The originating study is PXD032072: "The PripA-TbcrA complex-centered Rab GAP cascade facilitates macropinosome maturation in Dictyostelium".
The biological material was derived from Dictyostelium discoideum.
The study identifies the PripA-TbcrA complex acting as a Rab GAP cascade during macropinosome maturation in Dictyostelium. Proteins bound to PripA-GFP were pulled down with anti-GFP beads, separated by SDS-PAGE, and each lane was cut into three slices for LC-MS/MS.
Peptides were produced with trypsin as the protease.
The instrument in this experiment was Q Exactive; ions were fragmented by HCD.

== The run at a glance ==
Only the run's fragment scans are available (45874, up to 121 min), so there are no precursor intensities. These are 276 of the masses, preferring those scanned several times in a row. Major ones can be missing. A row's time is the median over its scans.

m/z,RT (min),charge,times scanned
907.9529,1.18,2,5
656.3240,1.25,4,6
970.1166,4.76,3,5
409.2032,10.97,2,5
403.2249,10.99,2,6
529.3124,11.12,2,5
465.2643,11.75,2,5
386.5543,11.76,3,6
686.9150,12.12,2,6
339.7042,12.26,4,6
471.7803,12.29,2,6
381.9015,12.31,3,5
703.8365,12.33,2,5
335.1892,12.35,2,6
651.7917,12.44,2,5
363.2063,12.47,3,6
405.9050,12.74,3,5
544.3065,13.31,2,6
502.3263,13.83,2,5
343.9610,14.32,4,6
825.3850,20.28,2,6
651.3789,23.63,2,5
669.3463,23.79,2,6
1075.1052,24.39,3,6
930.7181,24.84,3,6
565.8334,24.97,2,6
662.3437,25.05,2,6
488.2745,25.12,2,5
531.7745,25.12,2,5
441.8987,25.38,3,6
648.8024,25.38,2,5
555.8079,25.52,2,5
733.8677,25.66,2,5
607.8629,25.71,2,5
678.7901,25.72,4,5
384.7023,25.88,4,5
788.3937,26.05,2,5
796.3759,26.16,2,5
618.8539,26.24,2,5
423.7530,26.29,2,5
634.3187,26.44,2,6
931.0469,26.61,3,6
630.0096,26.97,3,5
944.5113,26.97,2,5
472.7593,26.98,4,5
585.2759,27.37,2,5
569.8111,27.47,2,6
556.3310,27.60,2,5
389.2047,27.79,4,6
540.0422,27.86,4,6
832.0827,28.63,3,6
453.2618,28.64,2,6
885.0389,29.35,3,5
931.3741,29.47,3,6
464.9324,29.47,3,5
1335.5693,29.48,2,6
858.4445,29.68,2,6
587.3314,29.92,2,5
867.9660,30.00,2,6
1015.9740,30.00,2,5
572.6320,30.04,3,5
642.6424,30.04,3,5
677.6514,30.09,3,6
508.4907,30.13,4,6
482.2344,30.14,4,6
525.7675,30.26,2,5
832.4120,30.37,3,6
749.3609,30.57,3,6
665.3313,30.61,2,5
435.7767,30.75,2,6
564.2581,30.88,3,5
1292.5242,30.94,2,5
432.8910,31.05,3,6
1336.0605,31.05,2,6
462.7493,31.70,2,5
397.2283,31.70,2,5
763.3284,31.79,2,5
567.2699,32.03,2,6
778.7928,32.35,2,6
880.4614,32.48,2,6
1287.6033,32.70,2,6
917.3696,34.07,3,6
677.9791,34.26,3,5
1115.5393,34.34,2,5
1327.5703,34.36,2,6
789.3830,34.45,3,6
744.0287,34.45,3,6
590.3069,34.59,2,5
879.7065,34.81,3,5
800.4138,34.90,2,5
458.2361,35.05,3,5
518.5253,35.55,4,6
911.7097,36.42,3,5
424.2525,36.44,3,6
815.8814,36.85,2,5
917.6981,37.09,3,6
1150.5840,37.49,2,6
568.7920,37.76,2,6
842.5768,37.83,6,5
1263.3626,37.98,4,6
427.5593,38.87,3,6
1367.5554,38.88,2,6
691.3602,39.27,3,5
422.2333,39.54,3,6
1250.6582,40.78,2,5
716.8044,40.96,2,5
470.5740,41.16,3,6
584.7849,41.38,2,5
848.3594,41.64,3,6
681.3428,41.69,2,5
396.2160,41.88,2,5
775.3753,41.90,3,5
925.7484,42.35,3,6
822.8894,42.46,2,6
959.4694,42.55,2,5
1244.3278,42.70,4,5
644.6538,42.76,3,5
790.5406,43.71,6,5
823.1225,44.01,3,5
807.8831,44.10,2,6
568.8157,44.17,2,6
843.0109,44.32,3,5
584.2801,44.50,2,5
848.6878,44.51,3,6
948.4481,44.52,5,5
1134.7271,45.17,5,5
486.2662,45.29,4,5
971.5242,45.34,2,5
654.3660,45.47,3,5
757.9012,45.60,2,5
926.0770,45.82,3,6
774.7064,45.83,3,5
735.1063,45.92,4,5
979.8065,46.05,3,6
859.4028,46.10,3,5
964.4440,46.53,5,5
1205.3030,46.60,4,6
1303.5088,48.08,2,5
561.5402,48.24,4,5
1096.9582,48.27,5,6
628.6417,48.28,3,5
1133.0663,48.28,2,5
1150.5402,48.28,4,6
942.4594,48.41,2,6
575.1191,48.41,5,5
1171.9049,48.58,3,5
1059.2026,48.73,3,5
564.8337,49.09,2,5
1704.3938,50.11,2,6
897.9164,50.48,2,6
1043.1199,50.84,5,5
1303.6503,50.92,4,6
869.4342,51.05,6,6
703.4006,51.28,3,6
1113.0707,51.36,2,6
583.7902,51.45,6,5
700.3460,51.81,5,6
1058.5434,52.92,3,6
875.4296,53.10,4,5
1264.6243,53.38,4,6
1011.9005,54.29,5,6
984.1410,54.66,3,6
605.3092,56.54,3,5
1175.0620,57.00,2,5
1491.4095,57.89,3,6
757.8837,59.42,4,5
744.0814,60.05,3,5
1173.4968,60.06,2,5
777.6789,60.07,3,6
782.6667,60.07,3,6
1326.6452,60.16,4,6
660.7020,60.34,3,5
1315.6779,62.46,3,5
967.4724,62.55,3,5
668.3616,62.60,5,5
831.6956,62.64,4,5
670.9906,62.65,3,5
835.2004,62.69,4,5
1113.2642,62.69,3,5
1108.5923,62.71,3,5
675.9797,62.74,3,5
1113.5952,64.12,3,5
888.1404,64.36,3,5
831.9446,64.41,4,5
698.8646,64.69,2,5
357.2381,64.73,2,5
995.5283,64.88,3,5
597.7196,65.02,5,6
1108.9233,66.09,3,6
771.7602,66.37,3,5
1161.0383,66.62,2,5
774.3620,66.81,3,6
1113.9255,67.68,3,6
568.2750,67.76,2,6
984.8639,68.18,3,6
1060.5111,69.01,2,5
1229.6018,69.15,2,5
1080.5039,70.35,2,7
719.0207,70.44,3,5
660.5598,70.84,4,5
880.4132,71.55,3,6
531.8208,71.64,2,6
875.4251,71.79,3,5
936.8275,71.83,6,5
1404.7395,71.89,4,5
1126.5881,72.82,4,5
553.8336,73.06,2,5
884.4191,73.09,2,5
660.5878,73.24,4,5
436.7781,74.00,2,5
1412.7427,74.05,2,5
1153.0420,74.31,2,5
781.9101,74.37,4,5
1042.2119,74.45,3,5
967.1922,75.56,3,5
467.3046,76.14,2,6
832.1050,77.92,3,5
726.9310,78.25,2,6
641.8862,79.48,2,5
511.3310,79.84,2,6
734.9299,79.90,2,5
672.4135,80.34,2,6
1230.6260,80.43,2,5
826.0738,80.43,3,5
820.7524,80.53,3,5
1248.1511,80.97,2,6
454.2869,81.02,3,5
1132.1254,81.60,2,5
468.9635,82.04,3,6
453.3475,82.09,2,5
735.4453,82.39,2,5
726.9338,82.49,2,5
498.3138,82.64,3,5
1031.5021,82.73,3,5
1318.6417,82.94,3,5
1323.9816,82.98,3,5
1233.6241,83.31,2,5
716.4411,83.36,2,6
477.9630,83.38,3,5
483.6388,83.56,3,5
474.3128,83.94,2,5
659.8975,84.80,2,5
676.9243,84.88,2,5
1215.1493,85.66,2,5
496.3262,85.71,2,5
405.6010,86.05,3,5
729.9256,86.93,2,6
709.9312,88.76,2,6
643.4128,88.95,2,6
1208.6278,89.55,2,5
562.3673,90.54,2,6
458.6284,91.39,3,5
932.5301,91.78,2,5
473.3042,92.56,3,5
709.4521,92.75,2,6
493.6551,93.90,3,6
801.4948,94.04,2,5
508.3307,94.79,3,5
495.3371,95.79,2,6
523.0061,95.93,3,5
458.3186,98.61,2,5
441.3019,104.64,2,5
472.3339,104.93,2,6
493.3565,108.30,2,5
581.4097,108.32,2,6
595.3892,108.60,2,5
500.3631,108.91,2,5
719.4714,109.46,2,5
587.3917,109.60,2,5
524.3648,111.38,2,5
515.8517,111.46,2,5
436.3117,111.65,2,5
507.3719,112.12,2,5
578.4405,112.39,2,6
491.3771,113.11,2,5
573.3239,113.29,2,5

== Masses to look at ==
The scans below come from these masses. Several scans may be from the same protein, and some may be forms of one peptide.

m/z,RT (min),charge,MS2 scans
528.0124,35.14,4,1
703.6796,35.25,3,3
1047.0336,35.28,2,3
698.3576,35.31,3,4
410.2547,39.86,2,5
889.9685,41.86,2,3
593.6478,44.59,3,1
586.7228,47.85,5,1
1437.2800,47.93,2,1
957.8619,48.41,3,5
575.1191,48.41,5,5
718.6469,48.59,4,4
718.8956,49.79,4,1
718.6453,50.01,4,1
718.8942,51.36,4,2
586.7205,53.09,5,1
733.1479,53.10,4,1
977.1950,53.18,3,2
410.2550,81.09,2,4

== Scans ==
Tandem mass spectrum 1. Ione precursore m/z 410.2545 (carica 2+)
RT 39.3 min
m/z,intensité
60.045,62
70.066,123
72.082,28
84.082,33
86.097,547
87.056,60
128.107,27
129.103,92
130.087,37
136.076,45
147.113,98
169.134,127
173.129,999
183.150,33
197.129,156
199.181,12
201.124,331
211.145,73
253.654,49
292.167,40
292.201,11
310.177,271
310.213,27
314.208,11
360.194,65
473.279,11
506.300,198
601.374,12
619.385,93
Possible peptides:
1. SLLPVYK (strong)
Source protein: PH domain-containing protein DDB_G0275795 (DDB_G0275795, Q1ZXL0)
What each peak is:
* 60.05 = a1
* 70.07 = Imm-P
* 72.08 = Imm-V
* 84.08 = Imm-K-17
* 86.10 = Imm-L/I
* 129.10 = y1-18
* 130.09 = y1-17
* 136.08 = Imm-Y
* 147.11 = y1
* 169.13 = int. PV-28
* 173.13 = a2
* 183.15 = int. LP-28
* 197.13 = int. PV
* 201.12 = b2
* 211.15 = int. LP
* 253.65 = y4^2+
* 292.17 = y2-18
* 310.18 = y2
* 310.21 = int. LPV
* 314.21 = b3
* 360.19 = int. PVY
* 473.28 = int. LPVY
* 506.30 = y4
* 619.39 = y5

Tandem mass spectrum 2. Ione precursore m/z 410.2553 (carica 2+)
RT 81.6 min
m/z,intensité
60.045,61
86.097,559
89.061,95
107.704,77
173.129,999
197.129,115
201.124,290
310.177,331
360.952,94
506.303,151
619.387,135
Same precursor as scan 1, but 42 min later. Shared peaks include scan 1's b2, y2, y4 and y5.
Possible peptides:
1. SLLPVYK (very strong)
Source protein: PH domain-containing protein DDB_G0275795 (DDB_G0275795, Q1ZXL0)
What each peak is:
* 60.05 = a1
* 86.10 = Imm-L/I
* 173.13 = a2
* 197.13 = int. PV
* 201.12 = b2
* 310.18 = y2
* 506.30 = y4
* 619.39 = y5

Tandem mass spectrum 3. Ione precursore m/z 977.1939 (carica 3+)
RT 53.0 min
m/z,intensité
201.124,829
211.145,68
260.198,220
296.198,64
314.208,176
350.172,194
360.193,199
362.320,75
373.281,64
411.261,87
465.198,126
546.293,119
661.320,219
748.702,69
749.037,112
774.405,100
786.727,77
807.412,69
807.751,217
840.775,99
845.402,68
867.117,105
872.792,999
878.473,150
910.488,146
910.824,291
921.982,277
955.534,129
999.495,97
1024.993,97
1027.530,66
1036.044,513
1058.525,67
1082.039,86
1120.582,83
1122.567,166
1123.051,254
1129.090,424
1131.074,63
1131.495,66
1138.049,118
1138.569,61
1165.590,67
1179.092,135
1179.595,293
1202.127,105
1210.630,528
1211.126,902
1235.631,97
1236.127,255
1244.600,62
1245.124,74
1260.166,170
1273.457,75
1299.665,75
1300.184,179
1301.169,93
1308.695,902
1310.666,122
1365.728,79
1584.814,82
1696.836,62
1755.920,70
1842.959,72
Possible peptides:
1. SLLPVYK[Carboxymethyl]DLSGNEESKRPENLEILK (weak)
Source protein: PH domain-containing protein DDB_G0275795 (DDB_G0275795, Q1ZXL0), if the peptide is right
What each peak is:
* 201.12 = b2
* 211.15 = int. LP
* 260.20 = y2
* 296.20 = b3-18
* 314.21 = b3
* 350.17 = int. YK[Carboxymethyl]
* 360.19 = int. PVY
* 373.28 = y3
* 411.26 = b4
* 465.20 = int. YK[Carboxymethyl]D
* 546.29 = int. PVYK[Carboxymethyl]
* 661.32 = int. PVYK[Carboxymethyl]D
* 774.41 = int. PVYK[Carboxymethyl]DL
* 872.79 = y22^3+
* 878.47 = y15^2+
* 910.49 = y23^3+
* 910.82 = y23^3+ 13C
* 921.98 = y16^2+
* 1027.53 = b18-18^2+
* 1036.04 = y18^2+
* 1120.58 = y19-17^2+
* 1129.09 = y19^2+
* 1210.63 = y20^2+
* 1211.13 = y20^2+ 13C
* 1260.17 = y21^2+
* 1299.67 = y22-18^2+
* 1300.18 = y22-17^2+
* 1308.70 = y22^2+
* 1755.92 = y15
* 1842.96 = y16

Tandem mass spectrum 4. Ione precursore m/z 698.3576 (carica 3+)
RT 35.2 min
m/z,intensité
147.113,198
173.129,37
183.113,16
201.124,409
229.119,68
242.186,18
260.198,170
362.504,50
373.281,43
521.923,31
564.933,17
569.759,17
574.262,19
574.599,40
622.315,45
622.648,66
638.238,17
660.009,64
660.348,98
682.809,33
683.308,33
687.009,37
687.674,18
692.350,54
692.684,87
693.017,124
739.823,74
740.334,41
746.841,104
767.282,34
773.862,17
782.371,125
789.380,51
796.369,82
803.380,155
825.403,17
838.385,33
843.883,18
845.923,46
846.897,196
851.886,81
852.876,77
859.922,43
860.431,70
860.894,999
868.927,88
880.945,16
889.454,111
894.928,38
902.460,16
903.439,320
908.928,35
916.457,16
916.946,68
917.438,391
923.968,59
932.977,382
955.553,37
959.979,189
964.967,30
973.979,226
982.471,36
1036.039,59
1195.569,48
Possible peptides:
1. DLSGNEESKRPENLEILK with a sodium ion in place of a proton (+21.982 Da) (unlocalised) (strong)
Source protein: PH domain-containing protein DDB_G0275795 (DDB_G0275795, Q1ZXL0)
What each peak is:
* 147.11 = y1
* 201.12 = a2
* 229.12 = b2
* 242.19 = y2-18
* 260.20 = y2
* 373.28 = y3
* 569.76 = b10^2+
* 622.32 = y16^3+
* 622.65 = y16^3+ 13C
* 638.24 = b6
* 682.81 = b12^2+
* 683.31 = b12^2+ 13C
* 692.35 = precursor-18^3+
* 692.68 = precursor-17^3+
* 693.02 = precursor-17^3+ 13C
* 739.82 = b13^2+
* 767.28 = b7
* 796.37 = b14^2+
* 851.89 = b15-18^2+
* 860.89 = b15^2+
* 880.95 = y15-17^2+
* 889.45 = y15^2+
* 908.93 = b16-17^2+
* 917.44 = b16^2+
* 923.97 = y16-18^2+
* 932.98 = y16^2+
* 955.55 = y8
* 964.97 = b17-18^2+
* 973.98 = b17^2+

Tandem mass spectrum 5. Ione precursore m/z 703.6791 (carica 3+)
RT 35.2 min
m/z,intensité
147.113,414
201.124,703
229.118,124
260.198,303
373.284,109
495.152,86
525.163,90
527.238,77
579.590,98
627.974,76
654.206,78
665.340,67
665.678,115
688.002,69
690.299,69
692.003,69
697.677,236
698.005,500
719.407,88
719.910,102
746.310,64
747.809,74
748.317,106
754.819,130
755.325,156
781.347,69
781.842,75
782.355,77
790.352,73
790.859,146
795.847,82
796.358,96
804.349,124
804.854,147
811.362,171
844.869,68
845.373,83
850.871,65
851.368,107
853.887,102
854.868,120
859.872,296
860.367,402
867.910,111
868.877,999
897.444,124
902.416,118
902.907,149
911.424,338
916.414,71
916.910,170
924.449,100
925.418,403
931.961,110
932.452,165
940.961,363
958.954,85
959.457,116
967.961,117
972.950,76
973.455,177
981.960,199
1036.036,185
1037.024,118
Possible peptides:
1. DLSGNEESKRPENLEILK + a calcium ion in place of two protons (+37.947 Da) (site open) (weak)
Source protein: PH domain-containing protein DDB_G0275795 (DDB_G0275795, Q1ZXL0), if the peptide is right
What each peak is:
* 147.11 = y1
* 201.12 = a2
* 229.12 = b2
* 260.20 = y2
* 373.28 = y3
* 654.21 = b6
* 665.34 = y17^3+
* 665.68 = y17^3+ 13C
* 697.68 = precursor-18^3+
* 698.01 = precursor-17^3+
* 719.41 = y12-18^2+
* 719.91 = y12-18^2+ 13C
* 747.81 = b13^2+
* 748.32 = b13^2+ 13C
* 795.85 = b14-17^2+
* 804.35 = b14^2+
* 804.85 = b14^2+ 13C
* 859.87 = b15-18^2+
* 860.37 = b15-17^2+
* 868.88 = b15^2+
* 897.44 = y15^2+
* 916.41 = b16-18^2+
* 916.91 = b16-17^2+
* 925.42 = b16^2+
* 931.96 = y16-18^2+
* 932.45 = y16-17^2+
* 940.96 = y16^2+
* 972.95 = b17-18^2+
* 973.46 = b17-17^2+
* 981.96 = b17^2+

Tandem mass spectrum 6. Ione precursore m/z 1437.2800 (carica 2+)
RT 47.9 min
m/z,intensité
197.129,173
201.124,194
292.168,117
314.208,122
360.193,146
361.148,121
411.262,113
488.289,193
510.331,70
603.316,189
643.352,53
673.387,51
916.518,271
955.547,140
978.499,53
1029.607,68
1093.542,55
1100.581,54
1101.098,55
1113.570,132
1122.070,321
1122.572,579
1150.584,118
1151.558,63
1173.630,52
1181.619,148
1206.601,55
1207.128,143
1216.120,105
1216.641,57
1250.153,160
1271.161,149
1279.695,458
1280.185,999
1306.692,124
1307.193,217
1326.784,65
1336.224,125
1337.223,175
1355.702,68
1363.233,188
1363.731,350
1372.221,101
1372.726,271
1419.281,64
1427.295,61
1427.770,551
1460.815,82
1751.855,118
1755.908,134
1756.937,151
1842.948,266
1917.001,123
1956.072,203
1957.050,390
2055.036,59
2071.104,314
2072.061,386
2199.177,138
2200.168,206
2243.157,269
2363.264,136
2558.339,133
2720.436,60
Possible peptides:
1. SLLPVYKDLSGNEESKRPENLEILK at M+2 (very strong)
Source protein: PH domain-containing protein DDB_G0275795 (DDB_G0275795, Q1ZXL0)
What each peak is:
* 201.12 = b2
* 314.21 = b3
* 360.19 = int. PVY
* 411.26 = b4
* 488.29 = int. PVYK
* 510.33 = b5
* 603.32 = int. PVYKD
* 673.39 = b6
* 916.52 = b8
* 955.55 = y8
* 1029.61 = b9
* 1173.63 = b11
* 1181.62 = y20^2+
* 1250.15 = b22^2+
* 1271.16 = y22-17^2+
* 1279.70 = y22^2+
* 1306.69 = b23^2+
* 1307.19 = b23^2+ 13C
* 1326.78 = y11
* 1336.22 = y23^2+
* 1363.23 = b24^2+
* 1363.73 = b24^2+ 13C
* 1427.30 = precursor-18^2+
* 1427.77 = precursor-17^2+
* 1755.91 = y15
* 1842.95 = y16
* 1917.00 = b17
* 1956.07 = y17
* 2071.10 = y18
* 2199.18 = y19
* 2200.17 = y19 13C
* 2558.34 = y22

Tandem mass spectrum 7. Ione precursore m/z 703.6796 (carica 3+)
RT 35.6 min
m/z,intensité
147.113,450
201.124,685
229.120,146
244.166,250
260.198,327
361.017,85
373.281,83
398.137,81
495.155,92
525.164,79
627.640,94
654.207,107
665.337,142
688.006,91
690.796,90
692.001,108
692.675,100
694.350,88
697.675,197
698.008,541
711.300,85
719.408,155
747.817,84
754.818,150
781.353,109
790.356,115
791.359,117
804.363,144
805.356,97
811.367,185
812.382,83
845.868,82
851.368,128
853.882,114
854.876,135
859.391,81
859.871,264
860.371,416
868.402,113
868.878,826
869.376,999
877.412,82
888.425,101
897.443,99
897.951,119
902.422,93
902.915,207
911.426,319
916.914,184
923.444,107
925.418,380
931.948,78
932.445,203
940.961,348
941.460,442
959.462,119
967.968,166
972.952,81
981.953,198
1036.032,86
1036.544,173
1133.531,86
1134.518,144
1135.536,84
Against scan 4, this peptide measures about 15.97 Da heavier. Recurring here: that scan's b2, y1, y2 and y3. Moved by the same mass, divided by the ion's charge: that scan's b6 to 654.21, b12^2+ to 690.80, b13^2+ to 747.82, b14^2+ to 804.36, b15^2+ to 868.88.
Possible peptides:
1. DLSGNEESKRPENLEILK and a calcium ion in place of two protons (+37.947 Da), position not fixed by the fragments (strong)
Source protein: PH domain-containing protein DDB_G0275795 (DDB_G0275795, Q1ZXL0)
What each peak is:
* 147.11 = y1
* 201.12 = a2
* 229.12 = b2
* 260.20 = y2
* 373.28 = y3
* 627.64 = y16^3+
* 654.21 = b6
* 665.34 = y17^3+
* 690.80 = b12^2+
* 697.68 = precursor-18^3+
* 698.01 = precursor-17^3+
* 719.41 = y12-18^2+
* 747.82 = b13^2+
* 804.36 = b14^2+
* 859.87 = b15-18^2+
* 860.37 = b15-17^2+
* 868.88 = b15^2+
* 869.38 = b15^2+ 13C
* 897.44 = y15^2+
* 897.95 = y15^2+ 13C
* 916.91 = b16-17^2+
* 925.42 = b16^2+
* 931.95 = y16-18^2+
* 932.45 = y16-17^2+
* 940.96 = y16^2+
* 941.46 = y16^2+ 13C
* 972.95 = b17-18^2+
* 981.95 = b17^2+

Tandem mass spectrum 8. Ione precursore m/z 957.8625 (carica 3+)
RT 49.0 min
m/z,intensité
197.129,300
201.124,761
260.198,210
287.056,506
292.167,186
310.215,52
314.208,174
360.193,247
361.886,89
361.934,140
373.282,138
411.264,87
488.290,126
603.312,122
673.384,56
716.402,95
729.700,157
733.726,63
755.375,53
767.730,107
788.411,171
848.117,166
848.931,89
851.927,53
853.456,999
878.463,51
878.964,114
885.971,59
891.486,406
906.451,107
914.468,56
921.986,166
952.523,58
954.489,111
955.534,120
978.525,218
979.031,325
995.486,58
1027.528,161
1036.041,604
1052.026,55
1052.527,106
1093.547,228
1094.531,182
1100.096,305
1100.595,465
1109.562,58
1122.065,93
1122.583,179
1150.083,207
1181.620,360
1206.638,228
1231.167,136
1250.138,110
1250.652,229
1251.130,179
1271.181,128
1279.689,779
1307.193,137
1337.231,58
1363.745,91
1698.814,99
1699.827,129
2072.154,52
Relative to scan 1, this peptide measures about 2052.07 Da heavier. Shared peaks include scan 1's b2 and b3. Shifted by that mass, divided by the ion's charge: that scan's y4^2+ to 1279.69 (y22^2+ here).
Possible peptides:
1. SLLPVYKDLSGNEESKRPENLEILK (very strong)
Source protein: PH domain-containing protein DDB_G0275795 (DDB_G0275795, Q1ZXL0)
What each peak is:
* 201.12 = b2
* 260.20 = y2
* 310.22 = int. LPV
* 314.21 = b3
* 360.19 = int. PVY
* 373.28 = y3
* 411.26 = b4
* 488.29 = int. PVYK
* 603.31 = int. PVYKD
* 673.38 = b6
* 716.40 = int. PVYKDL
* 853.46 = y22^3+
* 878.46 = y15^2+
* 921.99 = y16^2+
* 955.53 = y8
* 978.53 = y17^2+
* 979.03 = y17^2+ 13C
* 1027.53 = y18-17^2+
* 1036.04 = y18^2+
* 1100.10 = y19^2+
* 1100.60 = y19^2+ 13C
* 1181.62 = y20^2+
* 1231.17 = y21^2+
* 1250.14 = b22^2+
* 1271.18 = y22-17^2+
* 1279.69 = y22^2+

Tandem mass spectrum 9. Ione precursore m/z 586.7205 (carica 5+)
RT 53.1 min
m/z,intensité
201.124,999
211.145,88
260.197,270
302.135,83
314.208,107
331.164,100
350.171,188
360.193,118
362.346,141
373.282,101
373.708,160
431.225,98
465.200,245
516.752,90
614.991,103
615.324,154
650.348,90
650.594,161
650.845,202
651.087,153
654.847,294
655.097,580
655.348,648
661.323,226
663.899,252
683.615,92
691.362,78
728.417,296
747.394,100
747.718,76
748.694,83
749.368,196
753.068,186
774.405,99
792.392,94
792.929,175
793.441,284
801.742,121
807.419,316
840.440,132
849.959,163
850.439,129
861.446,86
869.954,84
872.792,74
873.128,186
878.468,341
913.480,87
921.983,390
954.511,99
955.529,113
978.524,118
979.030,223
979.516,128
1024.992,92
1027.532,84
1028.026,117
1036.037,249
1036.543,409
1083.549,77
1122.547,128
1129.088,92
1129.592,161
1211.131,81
Relative to scan 8, this peptide measures about 58.00 Da heavier. Shared peaks include that scan's b2, b3, y2, y3, y15^2+, y16^2+, y17^2+ and y18^2+. Shifted by that mass, divided by the ion's charge: scan 8's y19^2+ to 1129.09, y22^3+ to 872.79.
Possible peptides:
1. SLLPVYK[Carboxymethyl]DLSGNEESKRPENLEILK (moderate)
Source protein: PH domain-containing protein DDB_G0275795 (DDB_G0275795, Q1ZXL0), if the peptide is right
What each peak is:
* 201.12 = b2
* 211.15 = int. LP
* 260.20 = y2
* 302.14 = int. K[Carboxymethyl]D
* 314.21 = b3
* 350.17 = int. YK[Carboxymethyl]
* 360.19 = int. PVY
* 373.28 = y3
* 465.20 = int. YK[Carboxymethyl]D
* 614.99 = y16^3+
* 615.32 = y16^3+ 13C
* 661.32 = int. PVYK[Carboxymethyl]D
* 663.90 = y11^2+
* 691.36 = b18^3+
* 728.42 = y12^2+
* 753.07 = y19^3+
* 774.41 = int. PVYK[Carboxymethyl]DL
* 792.93 = y13^2+
* 807.42 = y20^3+
* 840.44 = y21^3+
* 849.96 = y14^2+
* 869.95 = y15-17^2+
* 872.79 = y22^3+
* 873.13 = y22^3+ 13C
* 878.47 = y15^2+
* 913.48 = y16-17^2+
* 921.98 = y16^2+
* 978.52 = y17^2+
* 979.03 = y17^2+ 13C
* 1027.53 = b18-18^2+
* 1028.03 = b18-17^2+
* 1036.04 = y18^2+
* 1036.54 = b18^2+
* 1129.09 = y19^2+
* 1129.59 = y19^2+ 13C

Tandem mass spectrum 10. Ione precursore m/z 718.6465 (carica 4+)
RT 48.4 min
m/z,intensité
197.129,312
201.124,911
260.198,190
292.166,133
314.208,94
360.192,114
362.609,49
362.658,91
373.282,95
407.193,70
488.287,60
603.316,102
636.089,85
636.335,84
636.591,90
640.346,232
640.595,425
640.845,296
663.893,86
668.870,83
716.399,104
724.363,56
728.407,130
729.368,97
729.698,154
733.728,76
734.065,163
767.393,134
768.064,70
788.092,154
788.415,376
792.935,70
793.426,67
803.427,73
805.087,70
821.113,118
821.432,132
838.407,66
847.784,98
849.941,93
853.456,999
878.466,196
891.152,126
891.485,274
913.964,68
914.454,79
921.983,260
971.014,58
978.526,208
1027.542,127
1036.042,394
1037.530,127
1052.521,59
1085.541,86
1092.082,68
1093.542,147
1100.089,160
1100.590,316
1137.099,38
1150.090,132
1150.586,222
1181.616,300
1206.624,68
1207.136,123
The same neutral mass as scan 8, in a different charge state. The peaks in common include scan 8's y3, y15^2+, y16^2+, y17^2+, y18^2+, y19^2+, y20^2+ and y22^3+.
Possible peptides:
1. SLLPVYKDLSGNEESKRPENLEILK (very strong)
Source protein: PH domain-containing protein DDB_G0275795 (DDB_G0275795, Q1ZXL0)
What each peak is:
* 197.13 = int. PV
* 201.12 = b2
* 260.20 = y2
* 292.17 = int. YK
* 314.21 = b3
* 360.19 = int. PVY
* 373.28 = y3
* 407.19 = int. YKD
* 488.29 = int. PVYK
* 603.32 = int. PVYKD
* 640.35 = y22^4+
* 640.60 = y22^4+ 13C
* 640.85 = y22^4+ 13C2
* 663.89 = y11^2+
* 716.40 = int. PVYKDL
* 728.41 = y12^2+
* 733.73 = y19^3+
* 734.07 = y19^3+ 13C
* 792.94 = y13^2+
* 853.46 = y22^3+
* 878.47 = y15^2+
* 891.15 = y23^3+
* 891.49 = y23^3+ 13C
* 921.98 = y16^2+
* 978.53 = y17^2+
* 1036.04 = y18^2+
* 1100.09 = y19^2+
* 1100.59 = y19^2+ 13C
* 1181.62 = y20^2+

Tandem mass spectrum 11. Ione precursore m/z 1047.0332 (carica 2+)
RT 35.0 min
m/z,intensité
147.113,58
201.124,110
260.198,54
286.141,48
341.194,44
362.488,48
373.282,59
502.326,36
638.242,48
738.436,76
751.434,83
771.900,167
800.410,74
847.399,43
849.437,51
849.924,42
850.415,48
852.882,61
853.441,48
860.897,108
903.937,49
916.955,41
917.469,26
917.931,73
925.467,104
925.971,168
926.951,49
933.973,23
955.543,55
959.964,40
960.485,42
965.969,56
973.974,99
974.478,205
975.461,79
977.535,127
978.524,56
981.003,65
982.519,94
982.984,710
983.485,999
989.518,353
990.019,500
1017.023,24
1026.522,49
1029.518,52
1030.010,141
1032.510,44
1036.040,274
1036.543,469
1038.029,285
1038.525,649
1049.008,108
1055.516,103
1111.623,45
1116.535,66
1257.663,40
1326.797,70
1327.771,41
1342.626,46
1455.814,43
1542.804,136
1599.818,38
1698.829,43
Possible peptides:
1. DLSGNEESKRPENLEILK, carrying a sodium ion in place of a proton (+21.982 Da) at an undetermined site (weak)
Source protein: PH domain-containing protein DDB_G0275795 (DDB_G0275795, Q1ZXL0), if the peptide is right
What each peak is:
* 147.11 = y1
* 201.12 = a2
* 260.20 = y2
* 373.28 = y3
* 751.43 = y6
* 860.90 = b15^2+
* 973.97 = b17^2+
* 974.48 = b17^2+ 13C
* 977.54 = y8
* 981.00 = y17-17^2+
* 989.52 = y17^2+
* 990.02 = y17^2+ 13C
* 1038.03 = precursor-18^2+
* 1038.53 = precursor-17^2+
* 1116.54 = b10
* 1342.63 = b12

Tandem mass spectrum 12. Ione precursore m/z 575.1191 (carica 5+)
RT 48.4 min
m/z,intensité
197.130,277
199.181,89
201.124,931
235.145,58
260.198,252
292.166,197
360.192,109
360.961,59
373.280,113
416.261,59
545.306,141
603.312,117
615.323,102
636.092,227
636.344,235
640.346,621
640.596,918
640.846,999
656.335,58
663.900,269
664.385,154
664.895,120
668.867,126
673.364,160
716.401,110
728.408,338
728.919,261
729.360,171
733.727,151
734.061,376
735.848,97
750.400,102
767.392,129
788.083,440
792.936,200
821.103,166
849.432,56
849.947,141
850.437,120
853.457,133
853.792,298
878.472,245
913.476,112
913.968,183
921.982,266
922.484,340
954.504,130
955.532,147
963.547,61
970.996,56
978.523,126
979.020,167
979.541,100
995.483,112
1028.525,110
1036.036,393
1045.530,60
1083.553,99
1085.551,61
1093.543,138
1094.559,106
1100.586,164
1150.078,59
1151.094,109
Same neutral mass as scan 10, in a different charge state and at about the same time. The peaks in common include that scan's y12^2+, y13^2+, y15^2+, y16^2+, y17^2+, y18^2+, y19^3+ and y22^3+.
Possible peptides:
1. SLLPVYKDLSGNEESKRPENLEILK (very strong)
Source protein: PH domain-containing protein DDB_G0275795 (DDB_G0275795, Q1ZXL0)
What each peak is:
* 201.12 = b2
* 260.20 = y2
* 360.19 = int. PVY
* 373.28 = y3
* 603.31 = int. PVYKD
* 663.90 = y11^2+
* 716.40 = int. PVYKDL
* 728.41 = y12^2+
* 733.73 = y19^3+
* 734.06 = y19^3+ 13C
* 788.08 = y20^3+
* 792.94 = y13^2+
* 821.10 = y21^3+
* 849.95 = y14^2+
* 853.46 = y22^3+
* 853.79 = y22^3+ 13C
* 878.47 = y15^2+
* 913.48 = y16-17^2+
* 921.98 = y16^2+
* 922.48 = y16^2+ 13C
* 955.53 = y8
* 978.52 = y17^2+
* 979.02 = y17^2+ 13C
* 1036.04 = y18^2+

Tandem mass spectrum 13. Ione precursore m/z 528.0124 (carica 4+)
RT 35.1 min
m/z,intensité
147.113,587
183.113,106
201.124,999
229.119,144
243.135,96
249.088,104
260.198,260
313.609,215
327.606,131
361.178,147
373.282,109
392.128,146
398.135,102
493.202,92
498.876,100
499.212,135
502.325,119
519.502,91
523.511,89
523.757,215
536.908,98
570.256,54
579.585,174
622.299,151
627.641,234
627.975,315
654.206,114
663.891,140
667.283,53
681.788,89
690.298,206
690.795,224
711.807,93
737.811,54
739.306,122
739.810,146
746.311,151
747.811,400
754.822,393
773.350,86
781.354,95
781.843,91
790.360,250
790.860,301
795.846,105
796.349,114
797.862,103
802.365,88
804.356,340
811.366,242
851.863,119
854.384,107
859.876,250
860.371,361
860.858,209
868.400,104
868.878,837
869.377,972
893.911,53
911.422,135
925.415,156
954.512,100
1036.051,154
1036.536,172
Possible peptides: unassigned

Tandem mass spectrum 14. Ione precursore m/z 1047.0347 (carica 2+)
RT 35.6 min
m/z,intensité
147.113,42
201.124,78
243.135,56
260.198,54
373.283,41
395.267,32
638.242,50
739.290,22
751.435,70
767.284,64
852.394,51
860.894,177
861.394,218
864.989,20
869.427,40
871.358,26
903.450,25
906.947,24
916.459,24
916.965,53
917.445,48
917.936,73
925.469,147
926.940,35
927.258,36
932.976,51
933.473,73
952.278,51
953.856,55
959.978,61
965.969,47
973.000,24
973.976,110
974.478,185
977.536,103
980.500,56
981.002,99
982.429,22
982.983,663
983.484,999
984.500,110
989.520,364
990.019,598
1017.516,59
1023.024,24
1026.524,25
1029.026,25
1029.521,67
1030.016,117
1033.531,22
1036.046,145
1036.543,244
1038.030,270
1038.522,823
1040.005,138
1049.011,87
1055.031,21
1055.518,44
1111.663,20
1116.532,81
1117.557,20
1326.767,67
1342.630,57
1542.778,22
Possible peptides:
1. DLSGNEESKRPENLEILK and a sodium ion in place of a proton (+21.982 Da), position not fixed by the fragments (weak)
Source protein: PH domain-containing protein DDB_G0275795 (DDB_G0275795, Q1ZXL0), if the peptide is right
What each peak is:
* 147.11 = y1
* 201.12 = a2
* 260.20 = y2
* 373.28 = y3
* 751.44 = y6
* 860.89 = b15^2+
* 861.39 = b15^2+ 13C
* 917.45 = b16^2+
* 932.98 = y16^2+
* 933.47 = y16^2+ 13C
* 973.98 = b17^2+
* 974.48 = b17^2+ 13C
* 977.54 = y8
* 981.00 = y17-17^2+
* 989.52 = y17^2+
* 990.02 = y17^2+ 13C
* 1038.03 = precursor-18^2+
* 1038.52 = precursor-17^2+
* 1116.53 = b10
* 1342.63 = b12

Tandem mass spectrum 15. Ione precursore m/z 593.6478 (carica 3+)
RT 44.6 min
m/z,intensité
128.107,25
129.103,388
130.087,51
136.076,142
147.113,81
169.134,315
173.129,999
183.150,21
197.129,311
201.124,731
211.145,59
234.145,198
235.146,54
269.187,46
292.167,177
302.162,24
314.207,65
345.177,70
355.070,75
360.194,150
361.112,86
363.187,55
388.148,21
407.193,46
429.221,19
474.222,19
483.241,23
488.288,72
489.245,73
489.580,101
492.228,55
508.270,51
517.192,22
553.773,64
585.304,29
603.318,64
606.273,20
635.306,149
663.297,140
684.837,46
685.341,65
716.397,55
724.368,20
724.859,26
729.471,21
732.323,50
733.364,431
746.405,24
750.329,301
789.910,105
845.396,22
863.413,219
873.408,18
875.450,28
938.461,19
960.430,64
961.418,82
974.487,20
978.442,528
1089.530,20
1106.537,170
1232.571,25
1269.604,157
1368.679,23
Against scan 1, this peptide measures about 959.43 Da heavier. The peaks in common include scan 1's b2, b3 and y1. Moved by the same mass, divided by the ion's charge: that scan's y2 to 1269.60 (y11 here), y4^2+ to 733.36 (y13^2+ here).
Possible peptides:
1. SLLPVYKDLSGNEESK (very strong)
Source protein: PH domain-containing protein DDB_G0275795 (DDB_G0275795, Q1ZXL0)
What each peak is:
* 129.10 = y1-18
* 130.09 = y1-17
* 136.08 = Imm-Y
* 147.11 = y1
* 169.13 = int. PV-28
* 173.13 = a2
* 183.15 = int. LP-28
* 197.13 = int. PV
* 201.12 = b2
* 211.15 = int. LP
* 234.15 = y2
* 235.15 = y2 13C
* 292.17 = int. YK
* 314.21 = b3
* 345.18 = y3-18
* 360.19 = int. PVY
* 363.19 = y3
* 388.15 = int. SGNE
* 407.19 = int. YKD
* 474.22 = y4-18
* 488.29 = int. PVYK
* 489.25 = y13^3+
* 489.58 = y13^3+ 13C
* 492.23 = y4
* 553.77 = y10^2+
* 603.32 = int. PVYKD
* 606.27 = y5
* 635.31 = y11^2+
* 663.30 = y6
* 684.84 = y12^2+
* 685.34 = y12^2+ 13C
* 716.40 = int. PVYKDL
* 724.37 = y13-18^2+
* 724.86 = y13-17^2+
* 732.32 = y7-18
* 733.36 = y13^2+
* 750.33 = y7
* 789.91 = y14^2+
* 845.40 = y8-18
* 863.41 = y8
* 960.43 = y9-18
* 961.42 = y9-17
* 978.44 = y9
* 1106.54 = y10
* 1269.60 = y11
* 1368.68 = y12

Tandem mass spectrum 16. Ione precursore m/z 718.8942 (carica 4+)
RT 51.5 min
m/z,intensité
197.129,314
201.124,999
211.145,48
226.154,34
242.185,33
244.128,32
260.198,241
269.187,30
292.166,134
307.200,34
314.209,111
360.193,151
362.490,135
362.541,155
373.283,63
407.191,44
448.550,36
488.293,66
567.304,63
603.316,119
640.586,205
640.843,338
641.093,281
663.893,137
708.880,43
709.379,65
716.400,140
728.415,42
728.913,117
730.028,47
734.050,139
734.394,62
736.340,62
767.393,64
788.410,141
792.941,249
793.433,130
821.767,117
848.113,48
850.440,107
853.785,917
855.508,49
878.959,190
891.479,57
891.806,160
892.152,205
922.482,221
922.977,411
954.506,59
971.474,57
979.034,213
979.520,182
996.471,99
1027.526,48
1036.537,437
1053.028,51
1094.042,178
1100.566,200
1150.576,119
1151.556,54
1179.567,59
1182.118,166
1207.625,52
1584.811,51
Against scan 8, the neutral mass is about 0.98 Da heavier. Recurring here: that scan's b2, b3, y2 and y3. Moved by the same mass, divided by the ion's charge: scan 8's y15^2+ to 878.96, y16^2+ to 922.48, y17^2+ to 979.03, y18^2+ to 1036.54, y19^2+ to 1100.57.
Possible peptides:
1. SLLPVYKDLSGN[Deamidated]EESKRPENLEILK (strong)
Source protein: PH domain-containing protein DDB_G0275795 (DDB_G0275795, Q1ZXL0)
What each peak is:
* 197.13 = int. PV
* 201.12 = b2
* 211.15 = int. LP
* 242.19 = y2-18
* 244.13 = int. KD
* 260.20 = y2
* 292.17 = int. YK
* 314.21 = b3
* 360.19 = int. PVY
* 373.28 = y3
* 567.30 = y14^3+
* 603.32 = int. PVYKD
* 640.59 = y22^4+
* 663.89 = y11^2+
* 716.40 = int. PVYKDL
* 728.42 = y12^2+
* 734.05 = y19^3+
* 788.41 = y20^3+
* 792.94 = y13^2+
* 850.44 = y14^2+
* 853.79 = y22^3+
* 878.96 = y15^2+
* 891.48 = y23^3+
* 891.81 = y23^3+ 13C
* 922.48 = y16^2+
* 922.98 = y16^2+ 13C
* 979.03 = y17^2+
* 1027.53 = y18-18^2+
* 1036.54 = y18^2+
* 1100.57 = y19^2+
* 1182.12 = y20^2+

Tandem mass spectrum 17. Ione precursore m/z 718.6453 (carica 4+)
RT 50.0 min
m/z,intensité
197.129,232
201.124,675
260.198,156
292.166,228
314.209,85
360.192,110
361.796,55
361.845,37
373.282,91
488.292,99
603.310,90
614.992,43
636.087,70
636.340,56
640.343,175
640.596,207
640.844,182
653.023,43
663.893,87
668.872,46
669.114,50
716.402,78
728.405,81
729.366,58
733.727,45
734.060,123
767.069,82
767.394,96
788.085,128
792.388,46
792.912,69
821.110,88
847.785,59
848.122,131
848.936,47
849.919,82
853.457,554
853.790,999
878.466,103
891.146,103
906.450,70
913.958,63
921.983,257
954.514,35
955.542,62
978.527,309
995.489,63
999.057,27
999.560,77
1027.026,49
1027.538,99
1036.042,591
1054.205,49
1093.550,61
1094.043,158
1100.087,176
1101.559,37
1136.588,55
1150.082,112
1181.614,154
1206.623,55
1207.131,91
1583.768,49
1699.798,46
Same precursor as scan 10, but 2 min later. Shared peaks include scan 10's y17^2+, y18^2+, y19^2+, y19^3+, y20^2+, y22^3+, y22^4+ and y23^3+.
Possible peptides:
1. SLLPVYKDLSGNEESKRPENLEILK (very strong)
Source protein: PH domain-containing protein DDB_G0275795 (DDB_G0275795, Q1ZXL0)
What each peak is:
* 197.13 = int. PV
* 201.12 = b2
* 260.20 = y2
* 292.17 = int. YK
* 314.21 = b3
* 360.19 = int. PVY
* 373.28 = y3
* 488.29 = int. PVYK
* 614.99 = y16^3+
* 640.34 = y22^4+
* 640.60 = y22^4+ 13C
* 640.84 = y22^4+ 13C2
* 663.89 = y11^2+
* 716.40 = int. PVYKDL
* 733.73 = y19^3+
* 788.09 = y20^3+
* 821.11 = y21^3+
* 853.46 = y22^3+
* 853.79 = y22^3+ 13C
* 878.47 = y15^2+
* 891.15 = y23^3+
* 921.98 = y16^2+
* 955.54 = y8
* 978.53 = y17^2+
* 1027.03 = y18-18^2+
* 1036.04 = y18^2+
* 1100.09 = y19^2+
* 1181.61 = y20^2+

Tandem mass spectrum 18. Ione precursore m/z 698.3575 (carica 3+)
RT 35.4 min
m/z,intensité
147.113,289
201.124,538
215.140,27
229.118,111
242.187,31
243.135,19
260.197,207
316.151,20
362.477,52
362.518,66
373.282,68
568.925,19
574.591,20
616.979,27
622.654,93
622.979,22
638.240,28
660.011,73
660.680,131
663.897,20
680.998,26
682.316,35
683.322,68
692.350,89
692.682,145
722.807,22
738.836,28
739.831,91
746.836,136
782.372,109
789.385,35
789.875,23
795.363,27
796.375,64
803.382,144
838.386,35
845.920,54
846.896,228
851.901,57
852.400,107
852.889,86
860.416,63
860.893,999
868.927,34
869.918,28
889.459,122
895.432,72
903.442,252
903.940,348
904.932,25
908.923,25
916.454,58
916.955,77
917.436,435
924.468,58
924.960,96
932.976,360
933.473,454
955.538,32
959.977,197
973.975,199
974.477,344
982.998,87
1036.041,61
Same precursor as scan 4 and at about the same time. Recurring here: that scan's b15^2+, b16^2+, b17^2+, y1, y2, y3, y15^2+ and y16^2+.
Possible peptides:
1. DLSGNEESKRPENLEILK and a sodium ion in place of a proton (+21.982 Da), position not fixed by the fragments (strong)
Source protein: PH domain-containing protein DDB_G0275795 (DDB_G0275795, Q1ZXL0)
What each peak is:
* 147.11 = y1
* 201.12 = a2
* 215.14 = int. LE-28
* 229.12 = b2
* 242.19 = y2-18
* 243.14 = int. LE
* 260.20 = y2
* 316.15 = b3
* 373.28 = y3
* 638.24 = b6
* 660.01 = y17^3+
* 663.90 = y11^2+
* 692.35 = precursor-18^3+
* 692.68 = precursor-17^3+
* 739.83 = b13^2+
* 796.38 = b14^2+
* 860.89 = b15^2+
* 889.46 = y15^2+
* 908.92 = b16-17^2+
* 917.44 = b16^2+
* 924.47 = y16-17^2+
* 932.98 = y16^2+
* 933.47 = y16^2+ 13C
* 973.98 = b17^2+
* 974.48 = b17^2+ 13C

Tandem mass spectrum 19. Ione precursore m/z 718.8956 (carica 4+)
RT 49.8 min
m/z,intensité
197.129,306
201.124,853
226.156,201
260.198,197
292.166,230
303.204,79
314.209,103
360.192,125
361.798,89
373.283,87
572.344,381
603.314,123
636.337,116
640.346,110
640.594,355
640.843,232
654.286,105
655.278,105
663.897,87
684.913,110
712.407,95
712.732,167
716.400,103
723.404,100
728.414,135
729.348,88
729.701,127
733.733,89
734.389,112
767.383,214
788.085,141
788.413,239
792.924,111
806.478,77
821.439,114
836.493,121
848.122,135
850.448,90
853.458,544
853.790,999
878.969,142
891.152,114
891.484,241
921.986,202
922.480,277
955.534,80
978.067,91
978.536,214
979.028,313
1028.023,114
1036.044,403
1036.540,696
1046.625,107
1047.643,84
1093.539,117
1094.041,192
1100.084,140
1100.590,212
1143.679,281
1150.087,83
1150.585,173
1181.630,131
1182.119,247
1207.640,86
Same precursor as scan 16, but 2 min earlier. Recurring here: that scan's y17^2+, y18^2+, y19^2+, y20^2+, y20^3+, y22^3+, y22^4+ and y23^3+.
Possible peptides:
1. SLLPVYKDLSGN[Deamidated]EESKRPENLEILK (strong)
Source protein: PH domain-containing protein DDB_G0275795 (DDB_G0275795, Q1ZXL0)
What each peak is:
* 197.13 = int. PV
* 201.12 = b2
* 260.20 = y2
* 292.17 = int. YK
* 314.21 = b3
* 360.19 = int. PVY
* 373.28 = y3
* 603.31 = int. PVYKD
* 636.34 = b12-17^2+
* 640.59 = y22^4+
* 640.84 = y22^4+ 13C
* 663.90 = y11^2+
* 716.40 = int. PVYKDL
* 728.41 = y12^2+
* 788.41 = y20^3+
* 792.92 = y13^2+
* 821.44 = y21^3+
* 850.45 = y14^2+
* 853.79 = y22^3+
* 878.97 = y15^2+
* 891.48 = y23^3+
* 922.48 = y16^2+
* 955.53 = y8
* 979.03 = y17^2+
* 1028.02 = y18-17^2+
* 1036.54 = y18^2+
* 1100.59 = y19^2+
* 1182.12 = y20^2+

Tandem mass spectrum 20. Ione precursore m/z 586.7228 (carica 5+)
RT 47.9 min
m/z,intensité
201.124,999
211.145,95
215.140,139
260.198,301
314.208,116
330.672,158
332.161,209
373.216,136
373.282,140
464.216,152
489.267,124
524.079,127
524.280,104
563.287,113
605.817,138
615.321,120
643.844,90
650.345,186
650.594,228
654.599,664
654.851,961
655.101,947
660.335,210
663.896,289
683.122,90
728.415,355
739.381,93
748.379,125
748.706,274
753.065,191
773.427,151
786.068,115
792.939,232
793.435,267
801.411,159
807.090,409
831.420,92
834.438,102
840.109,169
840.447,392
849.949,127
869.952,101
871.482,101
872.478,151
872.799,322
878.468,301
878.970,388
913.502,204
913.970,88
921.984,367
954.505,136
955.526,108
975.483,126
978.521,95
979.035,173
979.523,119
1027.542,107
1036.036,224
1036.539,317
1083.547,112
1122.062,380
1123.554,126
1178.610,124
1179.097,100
Compared with scan 8, the neutral mass is about 58.01 Da heavier. Shared peaks include that scan's b2, b3, y2, y3, y15^2+, y16^2+, y17^2+ and y18^2+. Shifted by that mass, divided by the ion's charge: that scan's y22^3+ to 872.80.
Possible peptides:
1. SLLPVYK[Carboxymethyl]DLSGNEESKRPENLEILK (moderate)
Source protein: PH domain-containing protein DDB_G0275795 (DDB_G0275795, Q1ZXL0), if the peptide is right
What each peak is:
* 201.12 = b2
* 260.20 = y2
* 314.21 = b3
* 373.28 = y3
* 524.08 = y22^5+
* 524.28 = y22^5+ 13C
* 663.90 = y11^2+
* 728.42 = y12^2+
* 753.07 = y19^3+
* 792.94 = y13^2+
* 793.44 = y13^2+ 13C
* 840.45 = y21^3+
* 849.95 = y14^2+
* 869.95 = y15-17^2+
* 872.80 = y22^3+
* 878.47 = y15^2+
* 878.97 = y15^2+ 13C
* 921.98 = y16^2+
* 978.52 = y17^2+
* 1027.54 = b18-18^2+
* 1036.04 = y18^2+
* 1036.54 = b18^2+

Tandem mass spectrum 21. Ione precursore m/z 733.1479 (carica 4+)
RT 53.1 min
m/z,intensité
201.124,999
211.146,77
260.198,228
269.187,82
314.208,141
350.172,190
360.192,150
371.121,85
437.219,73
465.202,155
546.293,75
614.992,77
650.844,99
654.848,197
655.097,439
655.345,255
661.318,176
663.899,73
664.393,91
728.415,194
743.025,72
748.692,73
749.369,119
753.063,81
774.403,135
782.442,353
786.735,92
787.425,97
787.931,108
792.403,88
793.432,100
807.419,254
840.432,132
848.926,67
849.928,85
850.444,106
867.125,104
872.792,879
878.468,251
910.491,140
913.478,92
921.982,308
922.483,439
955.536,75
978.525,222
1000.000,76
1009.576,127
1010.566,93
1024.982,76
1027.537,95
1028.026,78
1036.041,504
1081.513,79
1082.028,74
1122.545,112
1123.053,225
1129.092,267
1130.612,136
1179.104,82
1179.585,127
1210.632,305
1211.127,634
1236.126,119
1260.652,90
Against scan 8, the neutral mass is about 58.00 Da heavier. The peaks in common include scan 8's b2, b3, y2, y15^2+, y16^2+, y17^2+ and y18^2+. Moved by the same mass, divided by the ion's charge: that scan's y19^2+ to 1129.09, y20^2+ to 1210.63, y22^3+ to 872.79.
Possible peptides:
1. SLLPVYK[Carboxymethyl]DLSGNEESKRPENLEILK (moderate)
Source protein: PH domain-containing protein DDB_G0275795 (DDB_G0275795, Q1ZXL0), if the peptide is right
What each peak is:
* 201.12 = b2
* 211.15 = int. LP
* 260.20 = y2
* 314.21 = b3
* 350.17 = int. YK[Carboxymethyl]
* 360.19 = int. PVY
* 465.20 = int. YK[Carboxymethyl]D
* 546.29 = int. PVYK[Carboxymethyl]
* 614.99 = y16^3+
* 654.85 = y22^4+
* 655.10 = y22^4+ 13C
* 655.35 = y22^4+ 13C2
* 661.32 = int. PVYK[Carboxymethyl]D
* 663.90 = y11^2+
* 728.42 = y12^2+
* 753.06 = y19^3+
* 774.40 = int. PVYK[Carboxymethyl]DL
* 807.42 = y20^3+
* 872.79 = y22^3+
* 878.47 = y15^2+
* 910.49 = y23^3+
* 913.48 = y16-17^2+
* 921.98 = y16^2+
* 922.48 = y16^2+ 13C
* 978.53 = y17^2+
* 1027.54 = b18-18^2+
* 1028.03 = b18-17^2+
* 1036.04 = y18^2+
* 1129.09 = y19^2+
* 1210.63 = y20^2+
* 1211.13 = y20^2+ 13C

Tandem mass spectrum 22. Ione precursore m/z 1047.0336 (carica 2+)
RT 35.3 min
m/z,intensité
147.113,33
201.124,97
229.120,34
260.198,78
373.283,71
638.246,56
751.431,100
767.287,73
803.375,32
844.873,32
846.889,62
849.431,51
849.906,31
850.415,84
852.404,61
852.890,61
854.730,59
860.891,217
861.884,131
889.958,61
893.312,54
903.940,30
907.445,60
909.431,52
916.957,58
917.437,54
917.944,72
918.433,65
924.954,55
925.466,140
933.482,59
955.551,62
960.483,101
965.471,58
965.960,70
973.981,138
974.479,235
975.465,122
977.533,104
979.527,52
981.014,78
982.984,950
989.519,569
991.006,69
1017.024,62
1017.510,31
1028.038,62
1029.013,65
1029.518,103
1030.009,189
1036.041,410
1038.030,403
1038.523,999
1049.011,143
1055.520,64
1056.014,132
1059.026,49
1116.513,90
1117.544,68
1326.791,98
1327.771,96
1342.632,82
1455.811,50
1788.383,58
Possible peptides:
1. DLSGNEESKRPENLEILK with a sodium ion in place of a proton (+21.982 Da); the site is not settled (weak)
Source protein: PH domain-containing protein DDB_G0275795 (DDB_G0275795, Q1ZXL0), if the peptide is right
What each peak is:
* 147.11 = y1
* 201.12 = a2
* 229.12 = b2
* 260.20 = y2
* 373.28 = y3
* 638.25 = b6
* 767.29 = b7
* 860.89 = b15^2+
* 917.44 = b16^2+
* 917.94 = b16^2+ 13C
* 955.55 = y8
* 965.47 = b17-17^2+
* 973.98 = b17^2+
* 974.48 = b17^2+ 13C
* 981.01 = y17-17^2+
* 989.52 = y17^2+
* 1038.03 = precursor-18^2+
* 1038.52 = precursor-17^2+
* 1326.79 = y11
* 1455.81 = y12

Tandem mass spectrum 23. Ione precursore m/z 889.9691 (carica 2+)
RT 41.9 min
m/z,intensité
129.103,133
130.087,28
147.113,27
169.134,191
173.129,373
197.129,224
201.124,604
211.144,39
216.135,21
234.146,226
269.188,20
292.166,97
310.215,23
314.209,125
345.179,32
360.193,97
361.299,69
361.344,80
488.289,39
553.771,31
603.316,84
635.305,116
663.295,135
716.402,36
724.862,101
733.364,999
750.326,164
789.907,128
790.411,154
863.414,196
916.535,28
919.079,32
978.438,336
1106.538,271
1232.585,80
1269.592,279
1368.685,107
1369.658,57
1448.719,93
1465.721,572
Same neutral mass as scan 15, in a different charge state, but 3 min earlier. The peaks in common include that scan's y8, y9, y10, y10^2+, y11, y11^2+, y13^2+ and y14^2+.
Possible peptides:
1. SLLPVYKDLSGNEESK (very strong)
Source protein: PH domain-containing protein DDB_G0275795 (DDB_G0275795, Q1ZXL0)
What each peak is:
* 129.10 = y1-18
* 130.09 = y1-17
* 147.11 = y1
* 169.13 = int. PV-28
* 173.13 = a2
* 197.13 = int. PV
* 201.12 = b2
* 211.14 = int. LP
* 216.14 = y2-18
* 234.15 = y2
* 292.17 = int. YK
* 310.22 = int. LPV
* 314.21 = b3
* 345.18 = y3-18
* 360.19 = int. PVY
* 488.29 = int. PVYK
* 553.77 = y10^2+
* 603.32 = int. PVYKD
* 635.31 = y11^2+
* 663.30 = y6
* 716.40 = int. PVYKDL
* 733.36 = y13^2+
* 750.33 = y7
* 789.91 = y14^2+
* 790.41 = y14^2+ 13C
* 863.41 = y8
* 978.44 = y9
* 1106.54 = y10
* 1269.59 = y11
* 1465.72 = y13

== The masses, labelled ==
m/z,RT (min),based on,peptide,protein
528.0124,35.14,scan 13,not assigned,-
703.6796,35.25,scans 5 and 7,"DLSGNEESKRPENLEILK plus a calcium ion in place of two protons (+37.947 Da), site not determined",DDB_G0275795
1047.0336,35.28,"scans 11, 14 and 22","DLSGNEESKRPENLEILK and a sodium ion in place of a proton (+21.982 Da), position not fixed by the fragments (only a guess)","DDB_G0275795, if the peptide is right"
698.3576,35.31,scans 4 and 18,"DLSGNEESKRPENLEILK plus a sodium ion in place of a proton (+21.982 Da), site not determined",DDB_G0275795
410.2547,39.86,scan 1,SLLPVYK,DDB_G0275795
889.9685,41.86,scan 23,SLLPVYKDLSGNEESK,DDB_G0275795
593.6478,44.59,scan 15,SLLPVYKDLSGNEESK,DDB_G0275795
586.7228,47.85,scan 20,SLLPVYK[Carboxymethyl]DLSGNEESKRPENLEILK (uncertain),"DDB_G0275795, if the peptide is right"
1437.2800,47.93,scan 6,SLLPVYKDLSGNEESKRPENLEILK at M+2,DDB_G0275795
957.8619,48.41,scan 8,SLLPVYKDLSGNEESKRPENLEILK,DDB_G0275795
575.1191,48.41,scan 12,SLLPVYKDLSGNEESKRPENLEILK,DDB_G0275795
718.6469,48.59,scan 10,SLLPVYKDLSGNEESKRPENLEILK,DDB_G0275795
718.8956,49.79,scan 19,SLLPVYKDLSGN[Deamidated]EESKRPENLEILK,DDB_G0275795
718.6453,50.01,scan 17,SLLPVYKDLSGNEESKRPENLEILK,DDB_G0275795
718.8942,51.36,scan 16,SLLPVYKDLSGN[Deamidated]EESKRPENLEILK,DDB_G0275795
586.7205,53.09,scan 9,SLLPVYK[Carboxymethyl]DLSGNEESKRPENLEILK (uncertain),"DDB_G0275795, if the peptide is right"
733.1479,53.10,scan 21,SLLPVYK[Carboxymethyl]DLSGNEESKRPENLEILK (uncertain),"DDB_G0275795, if the peptide is right"
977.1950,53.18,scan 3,SLLPVYK[Carboxymethyl]DLSGNEESKRPENLEILK (only a guess),"DDB_G0275795, if the peptide is right"
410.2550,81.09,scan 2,SLLPVYK,DDB_G0275795

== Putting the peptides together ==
- Scans 1, 2, 4, 6, 7, 8, 10, 12, 15, 16, 17, 18, 19 and 23: 4 peptides of PH domain-containing protein DDB_G0275795 (DDB_G0275795, Q1ZXL0). These scans cover residues 39-63 of its 808 residues. Scans 3, 5, 9, 11, 14, 20, 21 and 22 may belong here too.